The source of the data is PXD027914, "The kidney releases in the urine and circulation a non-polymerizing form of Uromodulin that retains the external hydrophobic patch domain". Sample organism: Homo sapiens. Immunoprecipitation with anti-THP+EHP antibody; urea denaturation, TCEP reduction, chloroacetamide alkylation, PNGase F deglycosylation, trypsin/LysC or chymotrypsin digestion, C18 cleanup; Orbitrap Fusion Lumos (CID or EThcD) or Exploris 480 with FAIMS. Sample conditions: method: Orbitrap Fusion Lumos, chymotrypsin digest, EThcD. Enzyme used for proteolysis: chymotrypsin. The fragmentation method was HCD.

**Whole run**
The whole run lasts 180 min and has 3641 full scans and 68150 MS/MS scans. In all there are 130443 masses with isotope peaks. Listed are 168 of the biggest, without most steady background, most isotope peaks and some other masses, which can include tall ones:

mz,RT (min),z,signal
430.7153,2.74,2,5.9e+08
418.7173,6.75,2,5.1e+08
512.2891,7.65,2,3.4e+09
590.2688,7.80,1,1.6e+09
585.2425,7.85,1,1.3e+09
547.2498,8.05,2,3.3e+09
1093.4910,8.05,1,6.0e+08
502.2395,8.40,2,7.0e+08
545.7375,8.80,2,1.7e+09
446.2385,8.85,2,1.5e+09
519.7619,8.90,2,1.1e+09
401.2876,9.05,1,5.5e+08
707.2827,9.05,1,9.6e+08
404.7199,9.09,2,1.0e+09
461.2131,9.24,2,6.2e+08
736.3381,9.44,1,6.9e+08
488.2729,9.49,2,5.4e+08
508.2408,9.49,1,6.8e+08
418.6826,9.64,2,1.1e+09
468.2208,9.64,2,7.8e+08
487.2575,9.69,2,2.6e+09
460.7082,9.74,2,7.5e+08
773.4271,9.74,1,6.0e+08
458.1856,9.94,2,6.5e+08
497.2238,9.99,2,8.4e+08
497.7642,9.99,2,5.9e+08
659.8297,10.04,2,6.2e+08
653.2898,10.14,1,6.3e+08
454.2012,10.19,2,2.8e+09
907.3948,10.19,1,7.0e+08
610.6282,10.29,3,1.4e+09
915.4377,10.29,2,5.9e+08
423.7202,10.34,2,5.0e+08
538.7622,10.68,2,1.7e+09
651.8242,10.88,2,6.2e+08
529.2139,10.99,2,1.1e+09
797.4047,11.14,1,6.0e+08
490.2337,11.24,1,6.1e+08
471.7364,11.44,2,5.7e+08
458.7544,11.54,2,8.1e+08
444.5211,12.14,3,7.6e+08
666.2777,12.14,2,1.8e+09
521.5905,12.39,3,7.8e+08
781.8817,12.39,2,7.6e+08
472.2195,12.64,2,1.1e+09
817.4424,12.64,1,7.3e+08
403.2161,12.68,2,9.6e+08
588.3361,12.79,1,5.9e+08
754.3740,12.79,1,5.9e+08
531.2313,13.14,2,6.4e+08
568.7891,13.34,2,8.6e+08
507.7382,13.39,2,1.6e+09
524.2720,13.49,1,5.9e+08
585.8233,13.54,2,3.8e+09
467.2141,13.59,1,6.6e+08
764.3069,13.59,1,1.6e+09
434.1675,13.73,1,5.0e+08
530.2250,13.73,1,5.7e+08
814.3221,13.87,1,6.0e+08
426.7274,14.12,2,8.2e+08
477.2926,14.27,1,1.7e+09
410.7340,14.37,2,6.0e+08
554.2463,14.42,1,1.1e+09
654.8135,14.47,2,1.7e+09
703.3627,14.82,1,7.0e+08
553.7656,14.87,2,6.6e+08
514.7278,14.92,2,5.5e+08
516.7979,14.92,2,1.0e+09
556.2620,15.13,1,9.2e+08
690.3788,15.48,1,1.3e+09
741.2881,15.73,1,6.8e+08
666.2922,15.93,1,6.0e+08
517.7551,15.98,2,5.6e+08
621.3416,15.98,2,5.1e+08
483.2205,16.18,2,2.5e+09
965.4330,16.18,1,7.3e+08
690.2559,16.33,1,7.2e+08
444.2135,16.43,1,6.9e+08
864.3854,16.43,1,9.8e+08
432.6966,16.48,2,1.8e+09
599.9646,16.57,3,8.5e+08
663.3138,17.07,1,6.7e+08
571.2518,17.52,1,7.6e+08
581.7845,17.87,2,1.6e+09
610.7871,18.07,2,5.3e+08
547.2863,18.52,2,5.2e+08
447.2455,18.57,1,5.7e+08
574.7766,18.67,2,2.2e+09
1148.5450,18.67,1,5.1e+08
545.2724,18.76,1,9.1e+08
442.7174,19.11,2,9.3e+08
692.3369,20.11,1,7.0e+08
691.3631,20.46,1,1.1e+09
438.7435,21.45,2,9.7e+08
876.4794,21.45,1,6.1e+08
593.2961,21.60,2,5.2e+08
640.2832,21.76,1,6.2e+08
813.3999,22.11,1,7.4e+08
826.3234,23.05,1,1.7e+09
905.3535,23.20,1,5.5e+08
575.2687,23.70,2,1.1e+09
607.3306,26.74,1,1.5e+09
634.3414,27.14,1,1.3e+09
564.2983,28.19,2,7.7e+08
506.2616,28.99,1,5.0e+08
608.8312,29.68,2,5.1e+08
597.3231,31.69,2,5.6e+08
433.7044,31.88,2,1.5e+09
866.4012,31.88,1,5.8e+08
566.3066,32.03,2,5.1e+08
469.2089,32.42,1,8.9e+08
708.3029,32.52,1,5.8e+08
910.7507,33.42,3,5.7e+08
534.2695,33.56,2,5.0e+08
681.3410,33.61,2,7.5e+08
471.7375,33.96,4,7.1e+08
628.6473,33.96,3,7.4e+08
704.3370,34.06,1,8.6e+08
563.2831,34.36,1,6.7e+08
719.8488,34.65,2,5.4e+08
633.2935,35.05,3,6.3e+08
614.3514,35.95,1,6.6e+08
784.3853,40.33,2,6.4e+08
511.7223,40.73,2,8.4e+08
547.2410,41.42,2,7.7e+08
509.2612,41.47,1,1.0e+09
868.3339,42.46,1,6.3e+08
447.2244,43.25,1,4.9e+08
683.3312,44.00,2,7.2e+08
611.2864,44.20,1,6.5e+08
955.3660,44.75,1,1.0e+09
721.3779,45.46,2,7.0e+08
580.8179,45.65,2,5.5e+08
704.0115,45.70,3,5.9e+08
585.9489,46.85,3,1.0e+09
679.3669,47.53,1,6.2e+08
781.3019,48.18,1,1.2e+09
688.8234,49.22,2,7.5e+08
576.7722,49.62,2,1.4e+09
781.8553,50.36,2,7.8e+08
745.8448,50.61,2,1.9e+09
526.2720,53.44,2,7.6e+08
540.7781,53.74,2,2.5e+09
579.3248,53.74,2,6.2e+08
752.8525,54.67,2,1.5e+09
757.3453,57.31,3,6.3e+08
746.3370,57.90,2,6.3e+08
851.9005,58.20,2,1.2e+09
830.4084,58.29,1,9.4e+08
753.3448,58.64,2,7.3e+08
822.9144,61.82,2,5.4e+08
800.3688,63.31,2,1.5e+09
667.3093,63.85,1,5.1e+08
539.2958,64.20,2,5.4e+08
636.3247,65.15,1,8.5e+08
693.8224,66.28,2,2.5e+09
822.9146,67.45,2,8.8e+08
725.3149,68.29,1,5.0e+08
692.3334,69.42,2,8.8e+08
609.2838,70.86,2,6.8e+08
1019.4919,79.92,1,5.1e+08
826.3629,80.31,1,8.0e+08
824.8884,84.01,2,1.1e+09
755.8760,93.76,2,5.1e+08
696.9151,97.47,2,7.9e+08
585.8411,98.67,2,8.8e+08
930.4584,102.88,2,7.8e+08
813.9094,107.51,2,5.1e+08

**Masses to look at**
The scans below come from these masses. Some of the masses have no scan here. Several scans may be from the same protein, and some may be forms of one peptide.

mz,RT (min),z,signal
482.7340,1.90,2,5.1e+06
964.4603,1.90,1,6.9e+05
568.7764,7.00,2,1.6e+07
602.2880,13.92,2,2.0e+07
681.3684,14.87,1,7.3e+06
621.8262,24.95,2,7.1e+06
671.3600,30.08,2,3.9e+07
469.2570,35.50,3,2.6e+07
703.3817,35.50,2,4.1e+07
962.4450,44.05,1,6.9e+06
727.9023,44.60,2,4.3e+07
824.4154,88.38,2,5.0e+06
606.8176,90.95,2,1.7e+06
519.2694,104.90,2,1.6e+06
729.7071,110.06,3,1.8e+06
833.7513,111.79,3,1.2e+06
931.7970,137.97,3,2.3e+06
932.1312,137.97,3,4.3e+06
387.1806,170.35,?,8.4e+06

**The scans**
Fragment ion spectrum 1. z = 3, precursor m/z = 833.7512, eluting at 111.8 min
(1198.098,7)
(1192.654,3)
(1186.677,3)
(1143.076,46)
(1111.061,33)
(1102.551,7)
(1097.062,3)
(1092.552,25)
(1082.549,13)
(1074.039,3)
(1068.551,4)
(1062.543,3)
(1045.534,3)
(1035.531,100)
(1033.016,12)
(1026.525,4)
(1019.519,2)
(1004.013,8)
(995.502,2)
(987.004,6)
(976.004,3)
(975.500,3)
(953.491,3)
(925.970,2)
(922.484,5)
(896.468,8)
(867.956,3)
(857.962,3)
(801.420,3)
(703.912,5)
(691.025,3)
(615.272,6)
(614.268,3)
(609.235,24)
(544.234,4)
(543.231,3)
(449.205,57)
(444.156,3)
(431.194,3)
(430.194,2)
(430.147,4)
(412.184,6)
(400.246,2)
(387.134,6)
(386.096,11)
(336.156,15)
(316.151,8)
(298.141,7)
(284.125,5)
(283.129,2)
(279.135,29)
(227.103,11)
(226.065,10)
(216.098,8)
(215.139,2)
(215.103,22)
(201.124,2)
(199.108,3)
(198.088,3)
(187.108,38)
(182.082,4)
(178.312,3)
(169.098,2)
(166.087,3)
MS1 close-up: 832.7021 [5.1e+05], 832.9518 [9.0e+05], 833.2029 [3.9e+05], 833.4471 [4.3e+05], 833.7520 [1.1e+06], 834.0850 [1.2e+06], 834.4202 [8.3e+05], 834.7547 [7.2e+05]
Rank 1: N(deam)VTNPEEILRGETPRVEEVGPY
P(correct): 98%
Source protein: Lysosome membrane protein 2 (SCARB2, Q14108)
Annotated peaks:
  182.082 y(1)
  187.108 a(2)
  198.088 TN-H2O internal
  199.108 TP internal
  201.124 VT internal
  215.103 b(2)
  216.098 TN internal
  227.103 PE internal
  279.135 y(2)
  298.141 b(3)-H2O
  316.151 b(3)
  336.156 y(3)
  412.184 b(4)-H2O
  430.194 b(4)
  801.420 y(14) 2+
  857.962 y(15) 2+
  922.484 y(16) 2+
  987.004 y(17) 2+
  1026.525 y(18)-H2O 2+
  1033.016 b(18) 2+
  1035.531 y(18) 2+
  1045.534 y(9)
  1074.039 b(19)-NH3 2+
  1082.549 b(19) 2+
  1092.552 y(19) 2+
  1102.551 b(20)-NH3 2+
  1111.061 b(20) 2+
  1143.076 y(20) 2+

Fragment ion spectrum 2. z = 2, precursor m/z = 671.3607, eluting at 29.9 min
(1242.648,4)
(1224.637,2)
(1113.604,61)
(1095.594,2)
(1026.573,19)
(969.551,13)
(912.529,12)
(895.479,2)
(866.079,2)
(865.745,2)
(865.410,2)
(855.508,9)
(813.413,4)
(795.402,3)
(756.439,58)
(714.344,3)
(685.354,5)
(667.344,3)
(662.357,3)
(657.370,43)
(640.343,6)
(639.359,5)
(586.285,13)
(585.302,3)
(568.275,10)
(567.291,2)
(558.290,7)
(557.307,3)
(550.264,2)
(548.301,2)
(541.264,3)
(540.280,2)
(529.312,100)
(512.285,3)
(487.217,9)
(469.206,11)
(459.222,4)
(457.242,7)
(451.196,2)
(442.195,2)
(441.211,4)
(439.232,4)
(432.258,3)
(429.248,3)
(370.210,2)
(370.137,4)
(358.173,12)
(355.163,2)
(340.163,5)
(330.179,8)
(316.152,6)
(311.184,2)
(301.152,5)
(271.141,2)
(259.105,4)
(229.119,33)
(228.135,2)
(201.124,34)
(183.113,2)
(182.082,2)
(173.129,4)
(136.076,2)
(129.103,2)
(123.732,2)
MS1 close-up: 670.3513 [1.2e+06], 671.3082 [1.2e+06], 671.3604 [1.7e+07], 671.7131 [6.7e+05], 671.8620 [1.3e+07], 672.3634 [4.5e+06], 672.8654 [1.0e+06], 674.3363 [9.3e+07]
Rank 1: VESGGGVVQPGRSL
P(correct): 99%
Source protein: Immunoglobulin heavy variable 3-30-5 (IGHV3-30-5, P0DP03) (or a close relative)
Annotated peaks:
  201.124 a(2)
  228.135 VQ internal
  229.119 b(2)
  259.105 SGGG internal
  271.141 GGGV internal
  311.184 PGR internal
  316.152 b(3)
  355.163 b(4)-H2O
  370.210 y(7)-NH3 2+
  432.258 y(4)
  459.222 a(6)
  469.206 b(6)-H2O
  487.217 b(6)
  512.285 y(5)-NH3
  529.312 y(5)
  548.301 y(12)-H2O 2+
  557.307 y(12) 2+
  558.290 a(7)
  568.275 b(7)-H2O
  586.285 b(7)
  639.359 y(6)-H2O
  640.343 y(6)-NH3
  657.370 y(6)
  662.357 p-H2O 2+
  667.344 b(8)-H2O
  685.354 b(8)
  756.439 y(7)
  795.402 b(9)-H2O
  813.413 b(9)
  855.508 y(8)
  912.529 y(9)
  969.551 y(10)
  1026.573 y(11)
  1095.594 y(12)-H2O
  1113.604 y(12)
  1224.637 y(13)-H2O
  1242.648 y(13)

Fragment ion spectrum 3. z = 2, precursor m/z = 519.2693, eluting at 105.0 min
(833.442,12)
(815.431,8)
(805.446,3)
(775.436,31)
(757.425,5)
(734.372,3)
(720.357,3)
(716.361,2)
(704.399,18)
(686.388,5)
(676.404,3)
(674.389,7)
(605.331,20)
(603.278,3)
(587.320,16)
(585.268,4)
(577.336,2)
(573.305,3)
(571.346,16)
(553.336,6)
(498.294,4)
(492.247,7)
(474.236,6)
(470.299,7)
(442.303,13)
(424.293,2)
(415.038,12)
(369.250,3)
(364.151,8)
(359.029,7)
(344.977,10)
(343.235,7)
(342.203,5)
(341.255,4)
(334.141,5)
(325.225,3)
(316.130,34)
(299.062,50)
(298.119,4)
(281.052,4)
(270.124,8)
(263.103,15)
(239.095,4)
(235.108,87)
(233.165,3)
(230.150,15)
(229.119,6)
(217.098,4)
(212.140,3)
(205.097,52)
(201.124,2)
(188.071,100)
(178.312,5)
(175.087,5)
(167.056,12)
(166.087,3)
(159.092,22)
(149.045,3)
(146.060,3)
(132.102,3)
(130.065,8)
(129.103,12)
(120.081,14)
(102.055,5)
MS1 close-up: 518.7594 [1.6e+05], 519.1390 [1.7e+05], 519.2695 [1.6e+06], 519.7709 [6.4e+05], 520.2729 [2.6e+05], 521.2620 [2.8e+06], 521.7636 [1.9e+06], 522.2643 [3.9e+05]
Rank 1: N(deam)FTKIVEW
P(correct): 99%
Source protein: Lysosome membrane protein 2 (SCARB2, Q14108)
Annotated peaks:
  102.055 Imm-E
  120.081 Imm-F
  159.092 Imm-W
  201.124 VE-CO internal
  205.097 y(1)
  212.140 TK-H2O internal
  229.119 VE internal
  230.150 TK internal
  235.108 a(2)
  263.103 b(2)
  316.130 y(2)-H2O
  325.225 TKI-H2O internal
  334.141 y(2)
  341.255 KIV internal
  342.203 IVE internal
  343.235 TKI internal
  364.151 b(3)
  442.303 TKIV internal
  470.299 KIVE internal
  474.236 b(4)-H2O
  492.247 b(4)
  577.336 a(5)
  587.320 b(5)-H2O
  605.331 b(5)
  674.389 y(5)
  676.404 a(6)
  686.388 b(6)-H2O
  704.399 b(6)
  757.425 y(6)-H2O
  775.436 y(6)
  805.446 a(7)
  815.431 b(7)-H2O
  833.442 b(7)

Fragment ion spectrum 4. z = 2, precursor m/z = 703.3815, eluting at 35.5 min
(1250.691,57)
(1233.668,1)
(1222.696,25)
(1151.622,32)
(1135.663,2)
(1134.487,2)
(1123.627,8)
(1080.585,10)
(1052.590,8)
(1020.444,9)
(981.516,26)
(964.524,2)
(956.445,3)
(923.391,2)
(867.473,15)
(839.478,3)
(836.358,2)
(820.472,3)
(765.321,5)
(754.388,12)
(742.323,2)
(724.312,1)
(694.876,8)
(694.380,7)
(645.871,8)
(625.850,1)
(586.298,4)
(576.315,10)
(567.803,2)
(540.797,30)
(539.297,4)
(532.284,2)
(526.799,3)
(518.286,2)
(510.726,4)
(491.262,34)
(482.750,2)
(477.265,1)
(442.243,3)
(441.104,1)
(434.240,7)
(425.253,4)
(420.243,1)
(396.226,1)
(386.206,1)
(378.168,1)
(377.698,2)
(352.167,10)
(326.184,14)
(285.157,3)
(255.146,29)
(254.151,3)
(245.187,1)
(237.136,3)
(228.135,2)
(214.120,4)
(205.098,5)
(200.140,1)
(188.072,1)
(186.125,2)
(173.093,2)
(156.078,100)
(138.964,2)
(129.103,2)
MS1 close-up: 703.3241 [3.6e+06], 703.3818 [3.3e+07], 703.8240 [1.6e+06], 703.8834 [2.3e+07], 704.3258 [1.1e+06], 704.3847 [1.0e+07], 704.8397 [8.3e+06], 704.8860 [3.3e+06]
Rank 1: DAVRGSPAINVAVH
P(correct): 99%
Source protein: Transthyretin (TTR, P02766)
Annotated peaks:
  156.078 y(1)
  186.125 NV-CO internal
  200.140 IN-CO internal
  214.120 NV internal
  228.135 IN internal
  237.136 y(2)-H2O
  255.146 y(2)
  285.157 NVA internal
  326.184 y(3)
  377.698 b(8) 2+
  396.226 PAIN internal
  425.253 y(4)
  434.240 b(9) 2+
  442.243 b(4)
  482.750 b(10)-NH3 2+
  491.262 b(10) 2+
  532.284 b(11)-NH3 2+
  539.297 y(5)
  540.797 b(11) 2+
  567.803 b(12)-NH3 2+
  576.315 b(12) 2+
  586.298 b(6)
  625.850 b(13) 2+
  645.871 y(13) 2+
  694.380 p-H2O 2+
  694.876 p-NH3 2+
  754.388 b(8)
  820.472 y(8)
  839.478 a(9)
  867.473 b(9)
  964.524 y(10)
  981.516 b(10)
  1052.590 a(11)
  1080.585 b(11)
  1123.627 a(12)
  1151.622 b(12)
  1222.696 a(13)
  1233.668 b(13)-NH3
  1250.691 b(13)

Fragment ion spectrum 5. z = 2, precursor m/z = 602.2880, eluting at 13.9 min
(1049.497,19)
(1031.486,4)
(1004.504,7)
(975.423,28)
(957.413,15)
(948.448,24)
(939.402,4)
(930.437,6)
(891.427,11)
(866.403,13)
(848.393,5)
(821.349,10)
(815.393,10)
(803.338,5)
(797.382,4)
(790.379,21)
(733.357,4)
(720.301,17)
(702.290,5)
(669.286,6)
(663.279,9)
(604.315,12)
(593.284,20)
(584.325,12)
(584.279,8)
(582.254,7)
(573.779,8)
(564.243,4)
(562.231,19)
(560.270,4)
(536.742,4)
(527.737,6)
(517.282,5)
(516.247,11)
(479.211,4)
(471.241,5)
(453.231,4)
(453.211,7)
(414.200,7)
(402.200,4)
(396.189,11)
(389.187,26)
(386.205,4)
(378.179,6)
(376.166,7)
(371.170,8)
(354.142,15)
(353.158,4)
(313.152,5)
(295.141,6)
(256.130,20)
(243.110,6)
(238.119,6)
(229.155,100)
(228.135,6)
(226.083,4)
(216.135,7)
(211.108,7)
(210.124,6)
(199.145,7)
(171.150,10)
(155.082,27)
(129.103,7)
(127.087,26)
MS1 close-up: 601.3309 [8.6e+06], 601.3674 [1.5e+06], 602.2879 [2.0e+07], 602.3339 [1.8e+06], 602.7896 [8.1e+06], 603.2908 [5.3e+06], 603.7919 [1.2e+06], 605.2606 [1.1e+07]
Rank 1: GPTGTGESKC(cam)PL
P(correct): 99%
Source protein: Transthyretin (TTR, P02766)
Annotated peaks:
  127.087 a(2)
  155.082 b(2)
  216.135 SK internal
  228.135 a(3)
  229.155 y(2)
  238.119 b(3)-H2O
  256.130 b(3)
  295.141 b(4)-H2O
  313.152 b(4)
  376.166 SKC(cam) internal
  386.205 a(5)
  389.187 y(3)
  396.189 b(5)-H2O
  402.200 GESK internal
  414.200 b(5)
  453.211 b(6)-H2O
  479.211 b(10)-H2O 2+
  516.247 y(10)-H2O 2+
  517.282 y(4)
  527.737 b(11)-H2O 2+
  536.742 b(11) 2+
  573.779 y(11) 2+
  582.254 b(7)-H2O
  593.284 p-H2O 2+
  604.315 y(5)
  669.286 b(8)-H2O
  733.357 y(6)
  790.379 y(7)
  797.382 b(9)-H2O
  815.393 b(9)
  891.427 y(8)
  930.437 y(9)-H2O
  948.448 y(9)
  957.413 b(10)-H2O
  975.423 b(10)
  1031.486 y(10)-H2O
  1049.497 y(10)

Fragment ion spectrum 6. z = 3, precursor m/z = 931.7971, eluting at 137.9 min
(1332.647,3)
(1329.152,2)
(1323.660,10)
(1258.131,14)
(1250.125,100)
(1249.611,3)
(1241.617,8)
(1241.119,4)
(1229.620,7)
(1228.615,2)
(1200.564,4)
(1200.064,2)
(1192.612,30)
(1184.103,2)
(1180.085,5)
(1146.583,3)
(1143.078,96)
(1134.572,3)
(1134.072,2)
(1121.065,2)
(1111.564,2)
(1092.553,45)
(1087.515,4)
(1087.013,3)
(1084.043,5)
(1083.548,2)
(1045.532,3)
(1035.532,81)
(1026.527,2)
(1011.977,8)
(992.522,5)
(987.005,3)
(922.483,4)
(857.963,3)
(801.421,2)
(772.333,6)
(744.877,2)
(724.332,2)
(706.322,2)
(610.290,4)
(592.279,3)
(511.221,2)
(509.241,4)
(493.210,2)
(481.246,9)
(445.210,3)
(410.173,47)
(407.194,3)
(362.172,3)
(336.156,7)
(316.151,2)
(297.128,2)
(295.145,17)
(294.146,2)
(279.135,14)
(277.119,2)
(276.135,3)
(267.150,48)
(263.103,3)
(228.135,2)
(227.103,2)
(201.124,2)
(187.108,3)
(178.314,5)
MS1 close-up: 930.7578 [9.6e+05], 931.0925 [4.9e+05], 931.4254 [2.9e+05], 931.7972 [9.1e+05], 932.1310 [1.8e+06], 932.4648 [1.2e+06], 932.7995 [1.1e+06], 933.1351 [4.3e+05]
Relative to scan 1, the neutral mass is about 294.14 Da heavier. Recurring here: scan 1's y(9), y(14) 2+, y(15) 2+, y(16) 2+, y(17) 2+, y(18) 2+, y(19) 2+ and y(20) 2+. Moved by the same mass, divided by the ion's charge: scan 1's b(2) to 509.241 (b(4) here), b(3) to 610.290 (b(5) here), b(4) to 724.332 (b(6) here), b(18) 2+ to 1180.085 (b(20) 2+ here), b(19) 2+ to 1229.620 (b(21) 2+ here).
Rank 1: FFN(deam)VTNPEEILRGETPRVEEVGPY
P(correct): 99%
Source protein: Lysosome membrane protein 2 (SCARB2, Q14108)
Annotated peaks:
  201.124 VT internal
  227.103 PE internal
  263.103 FN(deam) internal
  267.150 a(2)
  279.135 y(2)
  295.145 b(2)
  316.151 N(deam)VT internal
  336.156 y(3)
  362.172 FN(deam)V internal
  410.173 b(3)
  481.246 a(4)
  509.241 b(4)
  592.279 b(5)-H2O
  610.290 b(5)
  706.322 b(6)-H2O
  724.332 b(6)
  744.877 y(13) 2+
  801.421 y(14) 2+
  857.963 y(15) 2+
  922.483 y(16) 2+
  987.005 y(17) 2+
  1026.527 y(18)-H2O 2+
  1035.532 y(18) 2+
  1045.532 y(9)
  1083.548 y(19)-H2O 2+
  1084.043 y(19)-NH3 2+
  1092.553 y(19) 2+
  1134.072 y(20)-H2O 2+
  1134.572 y(20)-NH3 2+
  1143.078 y(20) 2+
  1146.583 y(10)
  1180.085 b(20) 2+
  1184.103 y(21)-NH3 2+
  1192.612 y(21) 2+
  1229.620 b(21) 2+
  1241.119 y(22)-H2O 2+
  1241.617 y(22)-NH3 2+
  1249.611 b(22)-NH3 2+
  1250.125 y(22) 2+
  1258.131 b(22) 2+
  1323.660 y(23) 2+
  1332.647 y(12)

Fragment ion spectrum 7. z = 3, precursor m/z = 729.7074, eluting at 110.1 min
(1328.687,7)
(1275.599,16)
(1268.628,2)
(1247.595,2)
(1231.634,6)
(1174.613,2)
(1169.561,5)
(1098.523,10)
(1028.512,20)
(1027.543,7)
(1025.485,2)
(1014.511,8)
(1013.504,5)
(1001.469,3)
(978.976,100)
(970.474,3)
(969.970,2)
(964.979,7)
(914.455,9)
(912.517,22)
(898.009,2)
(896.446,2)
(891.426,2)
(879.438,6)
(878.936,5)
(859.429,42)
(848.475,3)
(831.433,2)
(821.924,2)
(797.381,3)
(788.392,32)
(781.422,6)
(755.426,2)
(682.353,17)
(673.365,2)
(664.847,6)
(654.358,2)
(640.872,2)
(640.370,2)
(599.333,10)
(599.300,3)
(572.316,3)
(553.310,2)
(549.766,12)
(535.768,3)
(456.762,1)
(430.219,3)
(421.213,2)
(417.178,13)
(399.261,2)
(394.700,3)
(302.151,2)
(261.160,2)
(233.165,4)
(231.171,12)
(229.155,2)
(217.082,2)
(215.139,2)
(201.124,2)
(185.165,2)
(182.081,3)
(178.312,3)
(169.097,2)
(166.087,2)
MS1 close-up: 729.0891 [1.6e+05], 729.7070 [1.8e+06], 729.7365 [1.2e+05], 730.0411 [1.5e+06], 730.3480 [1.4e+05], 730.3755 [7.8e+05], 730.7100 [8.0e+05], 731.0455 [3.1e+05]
Rank 1: GSRGTITDAPGFDPLRDAEVL
P(correct): 99%
Source protein: Annexin A11 (ANXA11, P50995)
Annotated peaks:
  169.097 AP internal
  215.139 TI internal
  217.082 TD internal
  231.171 y(2)
  302.151 PGF internal
  394.700 b(8) 2+
  417.178 PGFD internal
  421.213 b(9)-H2O 2+
  430.219 b(9) 2+
  456.762 y(8) 2+
  553.310 PLRDA internal
  572.316 b(6)
  664.847 y(12) 2+
  673.365 b(7)
  682.353 PLRDAE internal
  788.392 b(8)
  831.433 a(9)
  859.429 b(9)
  878.936 b(17) 2+
  879.438 b(17) 2+ isotope
  912.517 y(8)
  914.455 b(18) 2+
  969.970 b(19)-H2O 2+
  970.474 b(19)-H2O 2+ isotope
  978.976 b(19) 2+
  1013.504 b(11)
  1027.543 y(9)
  1028.512 b(20) 2+
  1174.613 y(10)
  1231.634 y(11)
  1275.599 b(13)
  1328.687 y(12)

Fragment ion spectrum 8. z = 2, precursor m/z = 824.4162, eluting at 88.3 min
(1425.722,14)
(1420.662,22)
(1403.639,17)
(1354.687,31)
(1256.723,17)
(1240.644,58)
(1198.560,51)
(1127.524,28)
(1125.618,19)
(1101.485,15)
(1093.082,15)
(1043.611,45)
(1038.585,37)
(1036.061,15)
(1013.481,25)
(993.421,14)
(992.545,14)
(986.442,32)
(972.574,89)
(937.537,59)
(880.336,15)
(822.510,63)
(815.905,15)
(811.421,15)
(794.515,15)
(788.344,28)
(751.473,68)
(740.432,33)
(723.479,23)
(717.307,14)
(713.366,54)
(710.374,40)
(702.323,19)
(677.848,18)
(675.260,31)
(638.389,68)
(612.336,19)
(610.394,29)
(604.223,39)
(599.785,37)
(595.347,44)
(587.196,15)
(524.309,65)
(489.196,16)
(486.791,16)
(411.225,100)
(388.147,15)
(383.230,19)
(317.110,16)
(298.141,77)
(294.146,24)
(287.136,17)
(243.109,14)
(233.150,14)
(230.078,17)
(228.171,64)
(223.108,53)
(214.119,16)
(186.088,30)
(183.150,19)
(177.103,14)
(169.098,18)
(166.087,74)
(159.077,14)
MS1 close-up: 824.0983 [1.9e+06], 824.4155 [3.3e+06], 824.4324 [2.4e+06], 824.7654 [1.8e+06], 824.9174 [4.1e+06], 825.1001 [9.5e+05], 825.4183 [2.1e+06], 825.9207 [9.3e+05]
Rank 1: KVPAEILAN(deam)TSDNAGF
P(correct): 99%
Source protein: Lysosome membrane protein 2 (SCARB2, Q14108)
Annotated peaks:
  166.087 y(1)
  223.108 y(2)
  228.171 b(2)
  243.109 NAG internal
  294.146 y(3)
  298.141 PAE internal
  317.110 SDN internal
  388.147 SDNA internal
  411.225 PAEI internal
  524.309 PAEIL internal
  595.347 PAEILA internal
  610.394 a(6)
  638.389 b(6)
  677.848 b(13) 2+
  713.366 b(14) 2+
  723.479 a(7)
  751.473 b(7)
  794.515 a(8)
  815.905 p-NH3 2+
  822.510 b(8)
  880.336 y(9)-NH3
  937.537 b(9)
  993.421 y(10)-NH3
  1038.585 b(10)
  1125.618 b(11)
  1240.644 b(12)
  1354.687 b(13)
  1403.639 y(14)-NH3
  1420.662 y(14)
  1425.722 b(14)

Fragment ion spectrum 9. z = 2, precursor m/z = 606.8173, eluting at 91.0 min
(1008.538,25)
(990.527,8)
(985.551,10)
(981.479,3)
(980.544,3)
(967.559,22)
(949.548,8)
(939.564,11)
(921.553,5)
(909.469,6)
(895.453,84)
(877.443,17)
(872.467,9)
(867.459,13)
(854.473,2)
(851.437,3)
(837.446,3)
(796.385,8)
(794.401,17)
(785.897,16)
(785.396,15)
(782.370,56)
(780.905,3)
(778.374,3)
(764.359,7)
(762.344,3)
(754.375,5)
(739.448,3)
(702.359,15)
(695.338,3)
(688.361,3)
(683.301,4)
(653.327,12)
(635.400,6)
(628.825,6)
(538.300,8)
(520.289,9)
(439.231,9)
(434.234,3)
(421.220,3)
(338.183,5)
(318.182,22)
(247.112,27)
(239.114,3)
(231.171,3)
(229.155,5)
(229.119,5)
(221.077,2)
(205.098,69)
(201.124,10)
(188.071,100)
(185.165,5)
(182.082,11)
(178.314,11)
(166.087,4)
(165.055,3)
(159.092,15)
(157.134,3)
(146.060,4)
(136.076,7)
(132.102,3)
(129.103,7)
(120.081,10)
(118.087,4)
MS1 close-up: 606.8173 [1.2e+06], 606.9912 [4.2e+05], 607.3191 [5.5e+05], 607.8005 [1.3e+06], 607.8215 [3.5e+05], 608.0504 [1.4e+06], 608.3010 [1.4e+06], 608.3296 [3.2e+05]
Rank 1: VTHTVDELLW
P(correct): 99%
Source protein: Lysosome membrane protein 2 (SCARB2, Q14108)
Annotated peaks:
  159.092 Imm-W
  201.124 b(2)
  205.098 y(1)
  239.114 TH internal
  318.182 y(2)
  338.183 b(3)
  421.220 b(4)-H2O
  439.231 b(4)
  520.289 b(5)-H2O
  538.300 b(5)
  653.327 b(6)
  754.375 a(7)
  764.359 b(7)-H2O
  782.370 b(7)
  867.459 a(8)
  877.443 b(8)-H2O
  895.453 b(8)
  980.544 a(9)
  990.527 b(9)-H2O
  1008.538 b(9)

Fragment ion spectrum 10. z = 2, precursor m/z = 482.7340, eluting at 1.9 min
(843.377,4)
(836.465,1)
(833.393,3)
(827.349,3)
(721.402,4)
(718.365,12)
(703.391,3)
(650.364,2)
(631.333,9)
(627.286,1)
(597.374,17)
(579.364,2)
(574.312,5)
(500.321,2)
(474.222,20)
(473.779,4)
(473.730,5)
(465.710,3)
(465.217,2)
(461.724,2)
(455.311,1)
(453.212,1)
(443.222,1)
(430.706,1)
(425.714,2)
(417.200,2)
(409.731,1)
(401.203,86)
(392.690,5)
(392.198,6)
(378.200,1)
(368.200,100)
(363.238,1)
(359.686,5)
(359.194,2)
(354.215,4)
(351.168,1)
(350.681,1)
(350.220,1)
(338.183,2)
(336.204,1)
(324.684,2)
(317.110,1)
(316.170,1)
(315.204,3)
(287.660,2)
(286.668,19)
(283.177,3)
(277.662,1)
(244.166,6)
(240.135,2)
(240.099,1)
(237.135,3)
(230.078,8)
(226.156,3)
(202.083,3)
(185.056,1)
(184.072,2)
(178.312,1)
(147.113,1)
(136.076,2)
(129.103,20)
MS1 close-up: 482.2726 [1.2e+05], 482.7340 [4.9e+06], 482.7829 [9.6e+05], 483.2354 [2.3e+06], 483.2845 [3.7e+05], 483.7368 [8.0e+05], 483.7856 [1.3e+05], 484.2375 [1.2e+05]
Rank 1: NDSGPRRY
P(correct): 99%
Source protein: Transthyretin (TTR, P02766)
Annotated peaks:
  136.076 Imm-Y
  202.083 a(2)
  230.078 b(2)
  287.660 y(4)-NH3 2+
  316.170 y(5)-NH3 2+
  317.110 b(3)
  324.684 y(5) 2+
  338.183 y(2)
  359.194 y(6)-H2O 2+
  359.686 y(6)-NH3 2+
  368.200 y(6) 2+
  392.198 b(7) 2+
  417.200 y(7)-NH3 2+
  425.714 y(7) 2+
  473.730 p-H2O 2+
  474.222 p-NH3 2+
  574.312 y(4)-NH3
  627.286 b(6)
  631.333 y(5)-NH3
  718.365 y(6)-NH3
  833.393 y(7)-NH3

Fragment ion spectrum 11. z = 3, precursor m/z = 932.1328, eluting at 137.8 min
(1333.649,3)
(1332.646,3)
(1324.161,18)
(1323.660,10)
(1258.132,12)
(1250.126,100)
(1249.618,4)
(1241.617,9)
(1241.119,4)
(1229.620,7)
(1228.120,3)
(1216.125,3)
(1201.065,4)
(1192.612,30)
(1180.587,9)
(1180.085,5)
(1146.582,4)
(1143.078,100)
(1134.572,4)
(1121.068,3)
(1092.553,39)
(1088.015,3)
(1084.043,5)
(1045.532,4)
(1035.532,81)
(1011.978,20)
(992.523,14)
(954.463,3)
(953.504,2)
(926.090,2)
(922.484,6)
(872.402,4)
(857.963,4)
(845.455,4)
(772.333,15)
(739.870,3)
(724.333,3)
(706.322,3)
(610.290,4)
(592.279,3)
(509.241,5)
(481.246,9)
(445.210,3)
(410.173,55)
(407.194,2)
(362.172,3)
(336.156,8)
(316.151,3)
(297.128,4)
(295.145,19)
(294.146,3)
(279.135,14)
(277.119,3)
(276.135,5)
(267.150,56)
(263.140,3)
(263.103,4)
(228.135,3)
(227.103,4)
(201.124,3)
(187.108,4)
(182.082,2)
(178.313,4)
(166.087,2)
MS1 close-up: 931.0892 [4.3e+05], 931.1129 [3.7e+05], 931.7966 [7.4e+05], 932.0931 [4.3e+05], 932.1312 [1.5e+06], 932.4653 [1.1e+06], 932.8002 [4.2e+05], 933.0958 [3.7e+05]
Rank 1: FFN(deam)VTNPEEILRGETPRVEEVGPY via the M+1 peak
P(correct): 90%
Source protein: Lysosome membrane protein 2 (SCARB2, Q14108)
Annotated peaks:
  182.082 y(1)
  201.124 VT internal
  227.103 PE internal
  263.103 FN(deam) internal
  267.150 a(2)
  279.135 y(2)
  295.145 b(2)
  316.151 N(deam)VT internal
  336.156 y(3)
  362.172 FN(deam)V internal
  410.173 b(3)
  481.246 a(4)
  509.241 b(4)
  592.279 b(5)-H2O
  610.290 b(5)
  706.322 b(6)-H2O
  724.333 b(6)
  857.963 y(15) 2+
  922.484 y(16) 2+
  1035.532 y(18) 2+
  1045.532 y(9)
  1084.043 y(19)-NH3 2+
  1092.553 y(19) 2+
  1134.572 y(20)-NH3 2+
  1143.078 y(20) 2+
  1146.582 y(10)
  1180.085 b(20) 2+
  1180.587 b(20) 2+ isotope
  1192.612 y(21) 2+
  1229.620 b(21) 2+
  1241.119 y(22)-H2O 2+
  1241.617 y(22)-NH3 2+
  1249.618 b(22)-NH3 2+
  1250.126 y(22) 2+
  1258.132 b(22) 2+
  1323.660 y(23) 2+
  1324.161 y(23) 2+ isotope
  1332.646 y(12)
  1333.649 y(12) isotope

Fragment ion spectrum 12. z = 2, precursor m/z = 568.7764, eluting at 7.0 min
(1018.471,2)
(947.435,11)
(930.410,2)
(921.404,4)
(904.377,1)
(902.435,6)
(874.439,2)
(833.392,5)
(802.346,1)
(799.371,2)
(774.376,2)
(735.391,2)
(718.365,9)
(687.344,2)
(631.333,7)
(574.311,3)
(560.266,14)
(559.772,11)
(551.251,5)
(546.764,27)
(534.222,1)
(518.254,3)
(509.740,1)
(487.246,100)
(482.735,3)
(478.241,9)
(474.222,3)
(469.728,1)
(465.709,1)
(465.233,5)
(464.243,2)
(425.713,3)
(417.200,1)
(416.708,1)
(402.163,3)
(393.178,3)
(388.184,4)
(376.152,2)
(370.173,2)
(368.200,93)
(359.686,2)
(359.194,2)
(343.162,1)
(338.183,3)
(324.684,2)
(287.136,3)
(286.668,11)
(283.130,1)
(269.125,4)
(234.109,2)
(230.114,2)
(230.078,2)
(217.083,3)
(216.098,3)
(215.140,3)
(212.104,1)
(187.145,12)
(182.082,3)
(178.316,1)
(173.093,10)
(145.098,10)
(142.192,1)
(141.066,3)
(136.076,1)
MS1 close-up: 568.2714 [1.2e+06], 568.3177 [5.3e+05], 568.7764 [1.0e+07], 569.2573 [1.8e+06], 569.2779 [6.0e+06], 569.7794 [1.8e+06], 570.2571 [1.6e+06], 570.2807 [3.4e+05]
Relative to scan 10, this peptide measures about 172.08 Da heavier. Recurring here: that scan's y(2), y(5) 2+, y(6) 2+ and y(7) 2+. Shifted by that mass, divided by the ion's charge: that scan's b(2) to 402.163 (b(4) here), b(6) to 799.371 (b(8) here), b(7) 2+ to 478.241 (b(9) 2+ here).
Rank 1: TANDSGPRRY
P(correct): 99%
Source protein: Transthyretin (TTR, P02766)
Annotated peaks:
  136.076 Imm-Y
  145.098 a(2)
  173.093 b(2)
  182.082 y(1)
  230.078 ND internal
  269.125 b(3)-H2O
  287.136 b(3)
  324.684 y(5) 2+
  338.183 y(2)
  359.194 y(6)-H2O 2+
  359.686 y(6)-NH3 2+
  368.200 y(6) 2+
  402.163 b(4)
  416.708 y(7)-H2O 2+
  417.200 y(7)-NH3 2+
  425.713 y(7) 2+
  469.728 b(9)-NH3 2+
  474.222 y(8)-NH3 2+
  478.241 b(9) 2+
  482.735 y(8) 2+
  509.740 y(9)-NH3 2+
  518.254 y(9) 2+
  559.772 p-H2O 2+
  560.266 p-NH3 2+
  574.311 y(4)-NH3
  631.333 y(5)-NH3
  718.365 y(6)-NH3
  735.391 y(6)
  799.371 b(8)
  833.392 y(7)-NH3
  947.435 y(8)-NH3
  1018.471 y(9)-NH3

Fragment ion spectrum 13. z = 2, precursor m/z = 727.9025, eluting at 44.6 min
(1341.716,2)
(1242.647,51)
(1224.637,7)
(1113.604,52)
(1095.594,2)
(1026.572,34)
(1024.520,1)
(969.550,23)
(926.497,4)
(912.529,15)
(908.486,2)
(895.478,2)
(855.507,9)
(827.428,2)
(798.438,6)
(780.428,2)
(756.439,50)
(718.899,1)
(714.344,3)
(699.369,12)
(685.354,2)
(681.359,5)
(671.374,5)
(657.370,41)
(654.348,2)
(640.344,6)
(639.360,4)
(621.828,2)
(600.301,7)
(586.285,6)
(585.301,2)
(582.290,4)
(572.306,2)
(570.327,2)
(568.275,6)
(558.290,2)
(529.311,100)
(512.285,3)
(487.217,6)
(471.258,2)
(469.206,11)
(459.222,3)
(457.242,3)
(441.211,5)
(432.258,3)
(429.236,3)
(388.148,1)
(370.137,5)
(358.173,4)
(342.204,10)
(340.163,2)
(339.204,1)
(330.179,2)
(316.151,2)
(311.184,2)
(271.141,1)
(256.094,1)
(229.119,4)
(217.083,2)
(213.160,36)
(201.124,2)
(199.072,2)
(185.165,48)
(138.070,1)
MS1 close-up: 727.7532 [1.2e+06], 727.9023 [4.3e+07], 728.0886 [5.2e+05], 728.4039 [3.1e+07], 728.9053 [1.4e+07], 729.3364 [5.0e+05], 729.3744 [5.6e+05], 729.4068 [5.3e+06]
Against scan 2, the neutral mass is about 113.08 Da heavier. Shared peaks include that scan's y(6), y(7), y(8), y(9), y(10), y(11), y(12) and y(13). Moved by the same mass: that scan's b(2) to 342.204 (b(3) here), b(3) to 429.236 (b(4) here), b(6) to 600.301 (b(7) here), b(7) to 699.369 (b(8) here), b(8) to 798.438 (b(9) here).
Rank 1: LVESGGGVVQPGRSL
P(correct): 99%
Source protein: Immunoglobulin heavy variable 3-30-5 (IGHV3-30-5, P0DP03) (or a close relative)
Annotated peaks:
  185.165 a(2)
  199.072 ES-H2O internal
  201.124 y(2)-H2O
  213.160 b(2)
  217.083 ES internal
  229.119 VE internal
  271.141 GGGV internal
  311.184 PGR internal
  316.151 VES internal
  342.204 b(3)
  429.236 b(4)
  432.258 y(4)
  512.285 y(5)-NH3
  529.311 y(5)
  572.306 a(7)
  582.290 b(7)-H2O
  600.301 b(7)
  621.828 y(13) 2+
  639.360 y(6)-H2O
  640.344 y(6)-NH3
  657.370 y(6)
  671.374 a(8)
  681.359 b(8)-H2O
  699.369 b(8)
  718.899 p-H2O 2+
  756.439 y(7)
  780.428 b(9)-H2O
  798.438 b(9)
  855.507 y(8)
  908.486 b(10)-H2O
  912.529 y(9)
  926.497 b(10)
  969.550 y(10)
  1026.572 y(11)
  1095.594 y(12)-H2O
  1113.604 y(12)
  1224.637 y(13)-H2O
  1242.647 y(13)
  1341.716 y(14)

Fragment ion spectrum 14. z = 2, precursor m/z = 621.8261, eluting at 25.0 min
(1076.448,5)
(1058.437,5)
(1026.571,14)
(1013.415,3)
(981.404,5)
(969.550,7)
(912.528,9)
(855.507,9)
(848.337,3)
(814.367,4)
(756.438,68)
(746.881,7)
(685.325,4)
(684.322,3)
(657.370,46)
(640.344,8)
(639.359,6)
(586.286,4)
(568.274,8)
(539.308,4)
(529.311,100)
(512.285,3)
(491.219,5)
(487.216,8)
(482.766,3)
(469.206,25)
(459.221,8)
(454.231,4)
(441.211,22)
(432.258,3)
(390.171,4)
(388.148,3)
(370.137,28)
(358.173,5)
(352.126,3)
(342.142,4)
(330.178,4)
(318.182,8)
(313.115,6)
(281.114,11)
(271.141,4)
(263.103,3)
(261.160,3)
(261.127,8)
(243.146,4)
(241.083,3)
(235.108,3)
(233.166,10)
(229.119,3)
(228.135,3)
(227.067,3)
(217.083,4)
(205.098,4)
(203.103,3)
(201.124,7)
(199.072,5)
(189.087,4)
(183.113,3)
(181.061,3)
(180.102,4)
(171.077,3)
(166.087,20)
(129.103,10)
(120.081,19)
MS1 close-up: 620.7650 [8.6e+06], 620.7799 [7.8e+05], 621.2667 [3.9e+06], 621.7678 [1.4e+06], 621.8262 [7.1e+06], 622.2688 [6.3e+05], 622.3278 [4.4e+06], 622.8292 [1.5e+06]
Compared with scan 2, this peptide measures about 99.07 Da lighter. The peaks in common include that scan's y(4), y(5), y(6), y(7), y(8), y(9), y(10) and y(11). Shifted by that mass: scan 2's b(3) to 217.083 (b(2) here), b(6) to 388.148 (b(5) here), b(7) to 487.216 (b(6) here), b(8) to 586.286 (b(7) here).
Rank 1: ESGGGVVQPGRSL
P(correct): 99%
Source protein: Immunoglobulin heavy variable 3-30-5 (IGHV3-30-5, P0DP03) (or a close relative)
Annotated peaks:
  189.087 a(2)
  199.072 b(2)-H2O
  201.124 y(2)-H2O
  217.083 b(2)
  228.135 VQ internal
  271.141 GGGV internal
  313.115 b(4)-H2O
  370.137 b(5)-H2O
  388.148 b(5)
  432.258 y(4)
  459.221 a(6)
  469.206 b(6)-H2O
  487.216 b(6)
  512.285 y(5)-NH3
  529.311 y(5)
  568.274 b(7)-H2O
  586.286 b(7)
  639.359 y(6)-H2O
  640.344 y(6)-NH3
  657.370 y(6)
  756.438 y(7)
  855.507 y(8)
  912.528 y(9)
  969.550 y(10)
  1026.571 y(11)

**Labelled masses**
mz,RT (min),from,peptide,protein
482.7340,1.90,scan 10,NDSGPRRY,TTR
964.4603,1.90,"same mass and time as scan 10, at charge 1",NDSGPRRY,TTR
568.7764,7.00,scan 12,TANDSGPRRY,TTR
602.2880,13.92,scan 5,GPTGTGESKC(cam)PL,TTR
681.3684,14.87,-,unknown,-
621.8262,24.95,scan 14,ESGGGVVQPGRSL,IGHV3-30-5 (or a close relative)
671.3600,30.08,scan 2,VESGGGVVQPGRSL,IGHV3-30-5 (or a close relative)
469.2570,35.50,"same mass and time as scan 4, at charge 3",DAVRGSPAINVAVH,TTR
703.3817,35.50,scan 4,DAVRGSPAINVAVH,TTR
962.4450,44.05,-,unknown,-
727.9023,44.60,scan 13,LVESGGGVVQPGRSL,IGHV3-30-5 (or a close relative)
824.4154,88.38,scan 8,KVPAEILAN(deam)TSDNAGF,SCARB2
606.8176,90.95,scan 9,VTHTVDELLW,SCARB2
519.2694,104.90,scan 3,N(deam)FTKIVEW,SCARB2
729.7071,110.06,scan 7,GSRGTITDAPGFDPLRDAEVL,ANXA11
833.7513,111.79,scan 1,N(deam)VTNPEEILRGETPRVEEVGPY,SCARB2
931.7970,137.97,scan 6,FFN(deam)VTNPEEILRGETPRVEEVGPY,SCARB2
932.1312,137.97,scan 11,FFN(deam)VTNPEEILRGETPRVEEVGPY via the M+1 peak,SCARB2
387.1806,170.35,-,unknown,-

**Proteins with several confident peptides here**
- Scans 1, 3, 6, 8, 9 and 11: 5 peptides of Lysosome membrane protein 2 (SCARB2, Q14108). These scans cover residues 66-89, 169-178, 224-231 and 296-311 of its 478 residues.
- Scans 2, 13 and 14: 3 peptides of Immunoglobulin heavy variable 3-30-5 (IGHV3-30-5, P0DP03). These scans cover residues 23-37 of its 117 residues. Each could also come from a close relative.
- Scans 4, 5, 10 and 12: 4 peptides of Transthyretin (TTR, P02766). These scans cover residues 21-32, 38-51 and 116-125 of its 147 residues.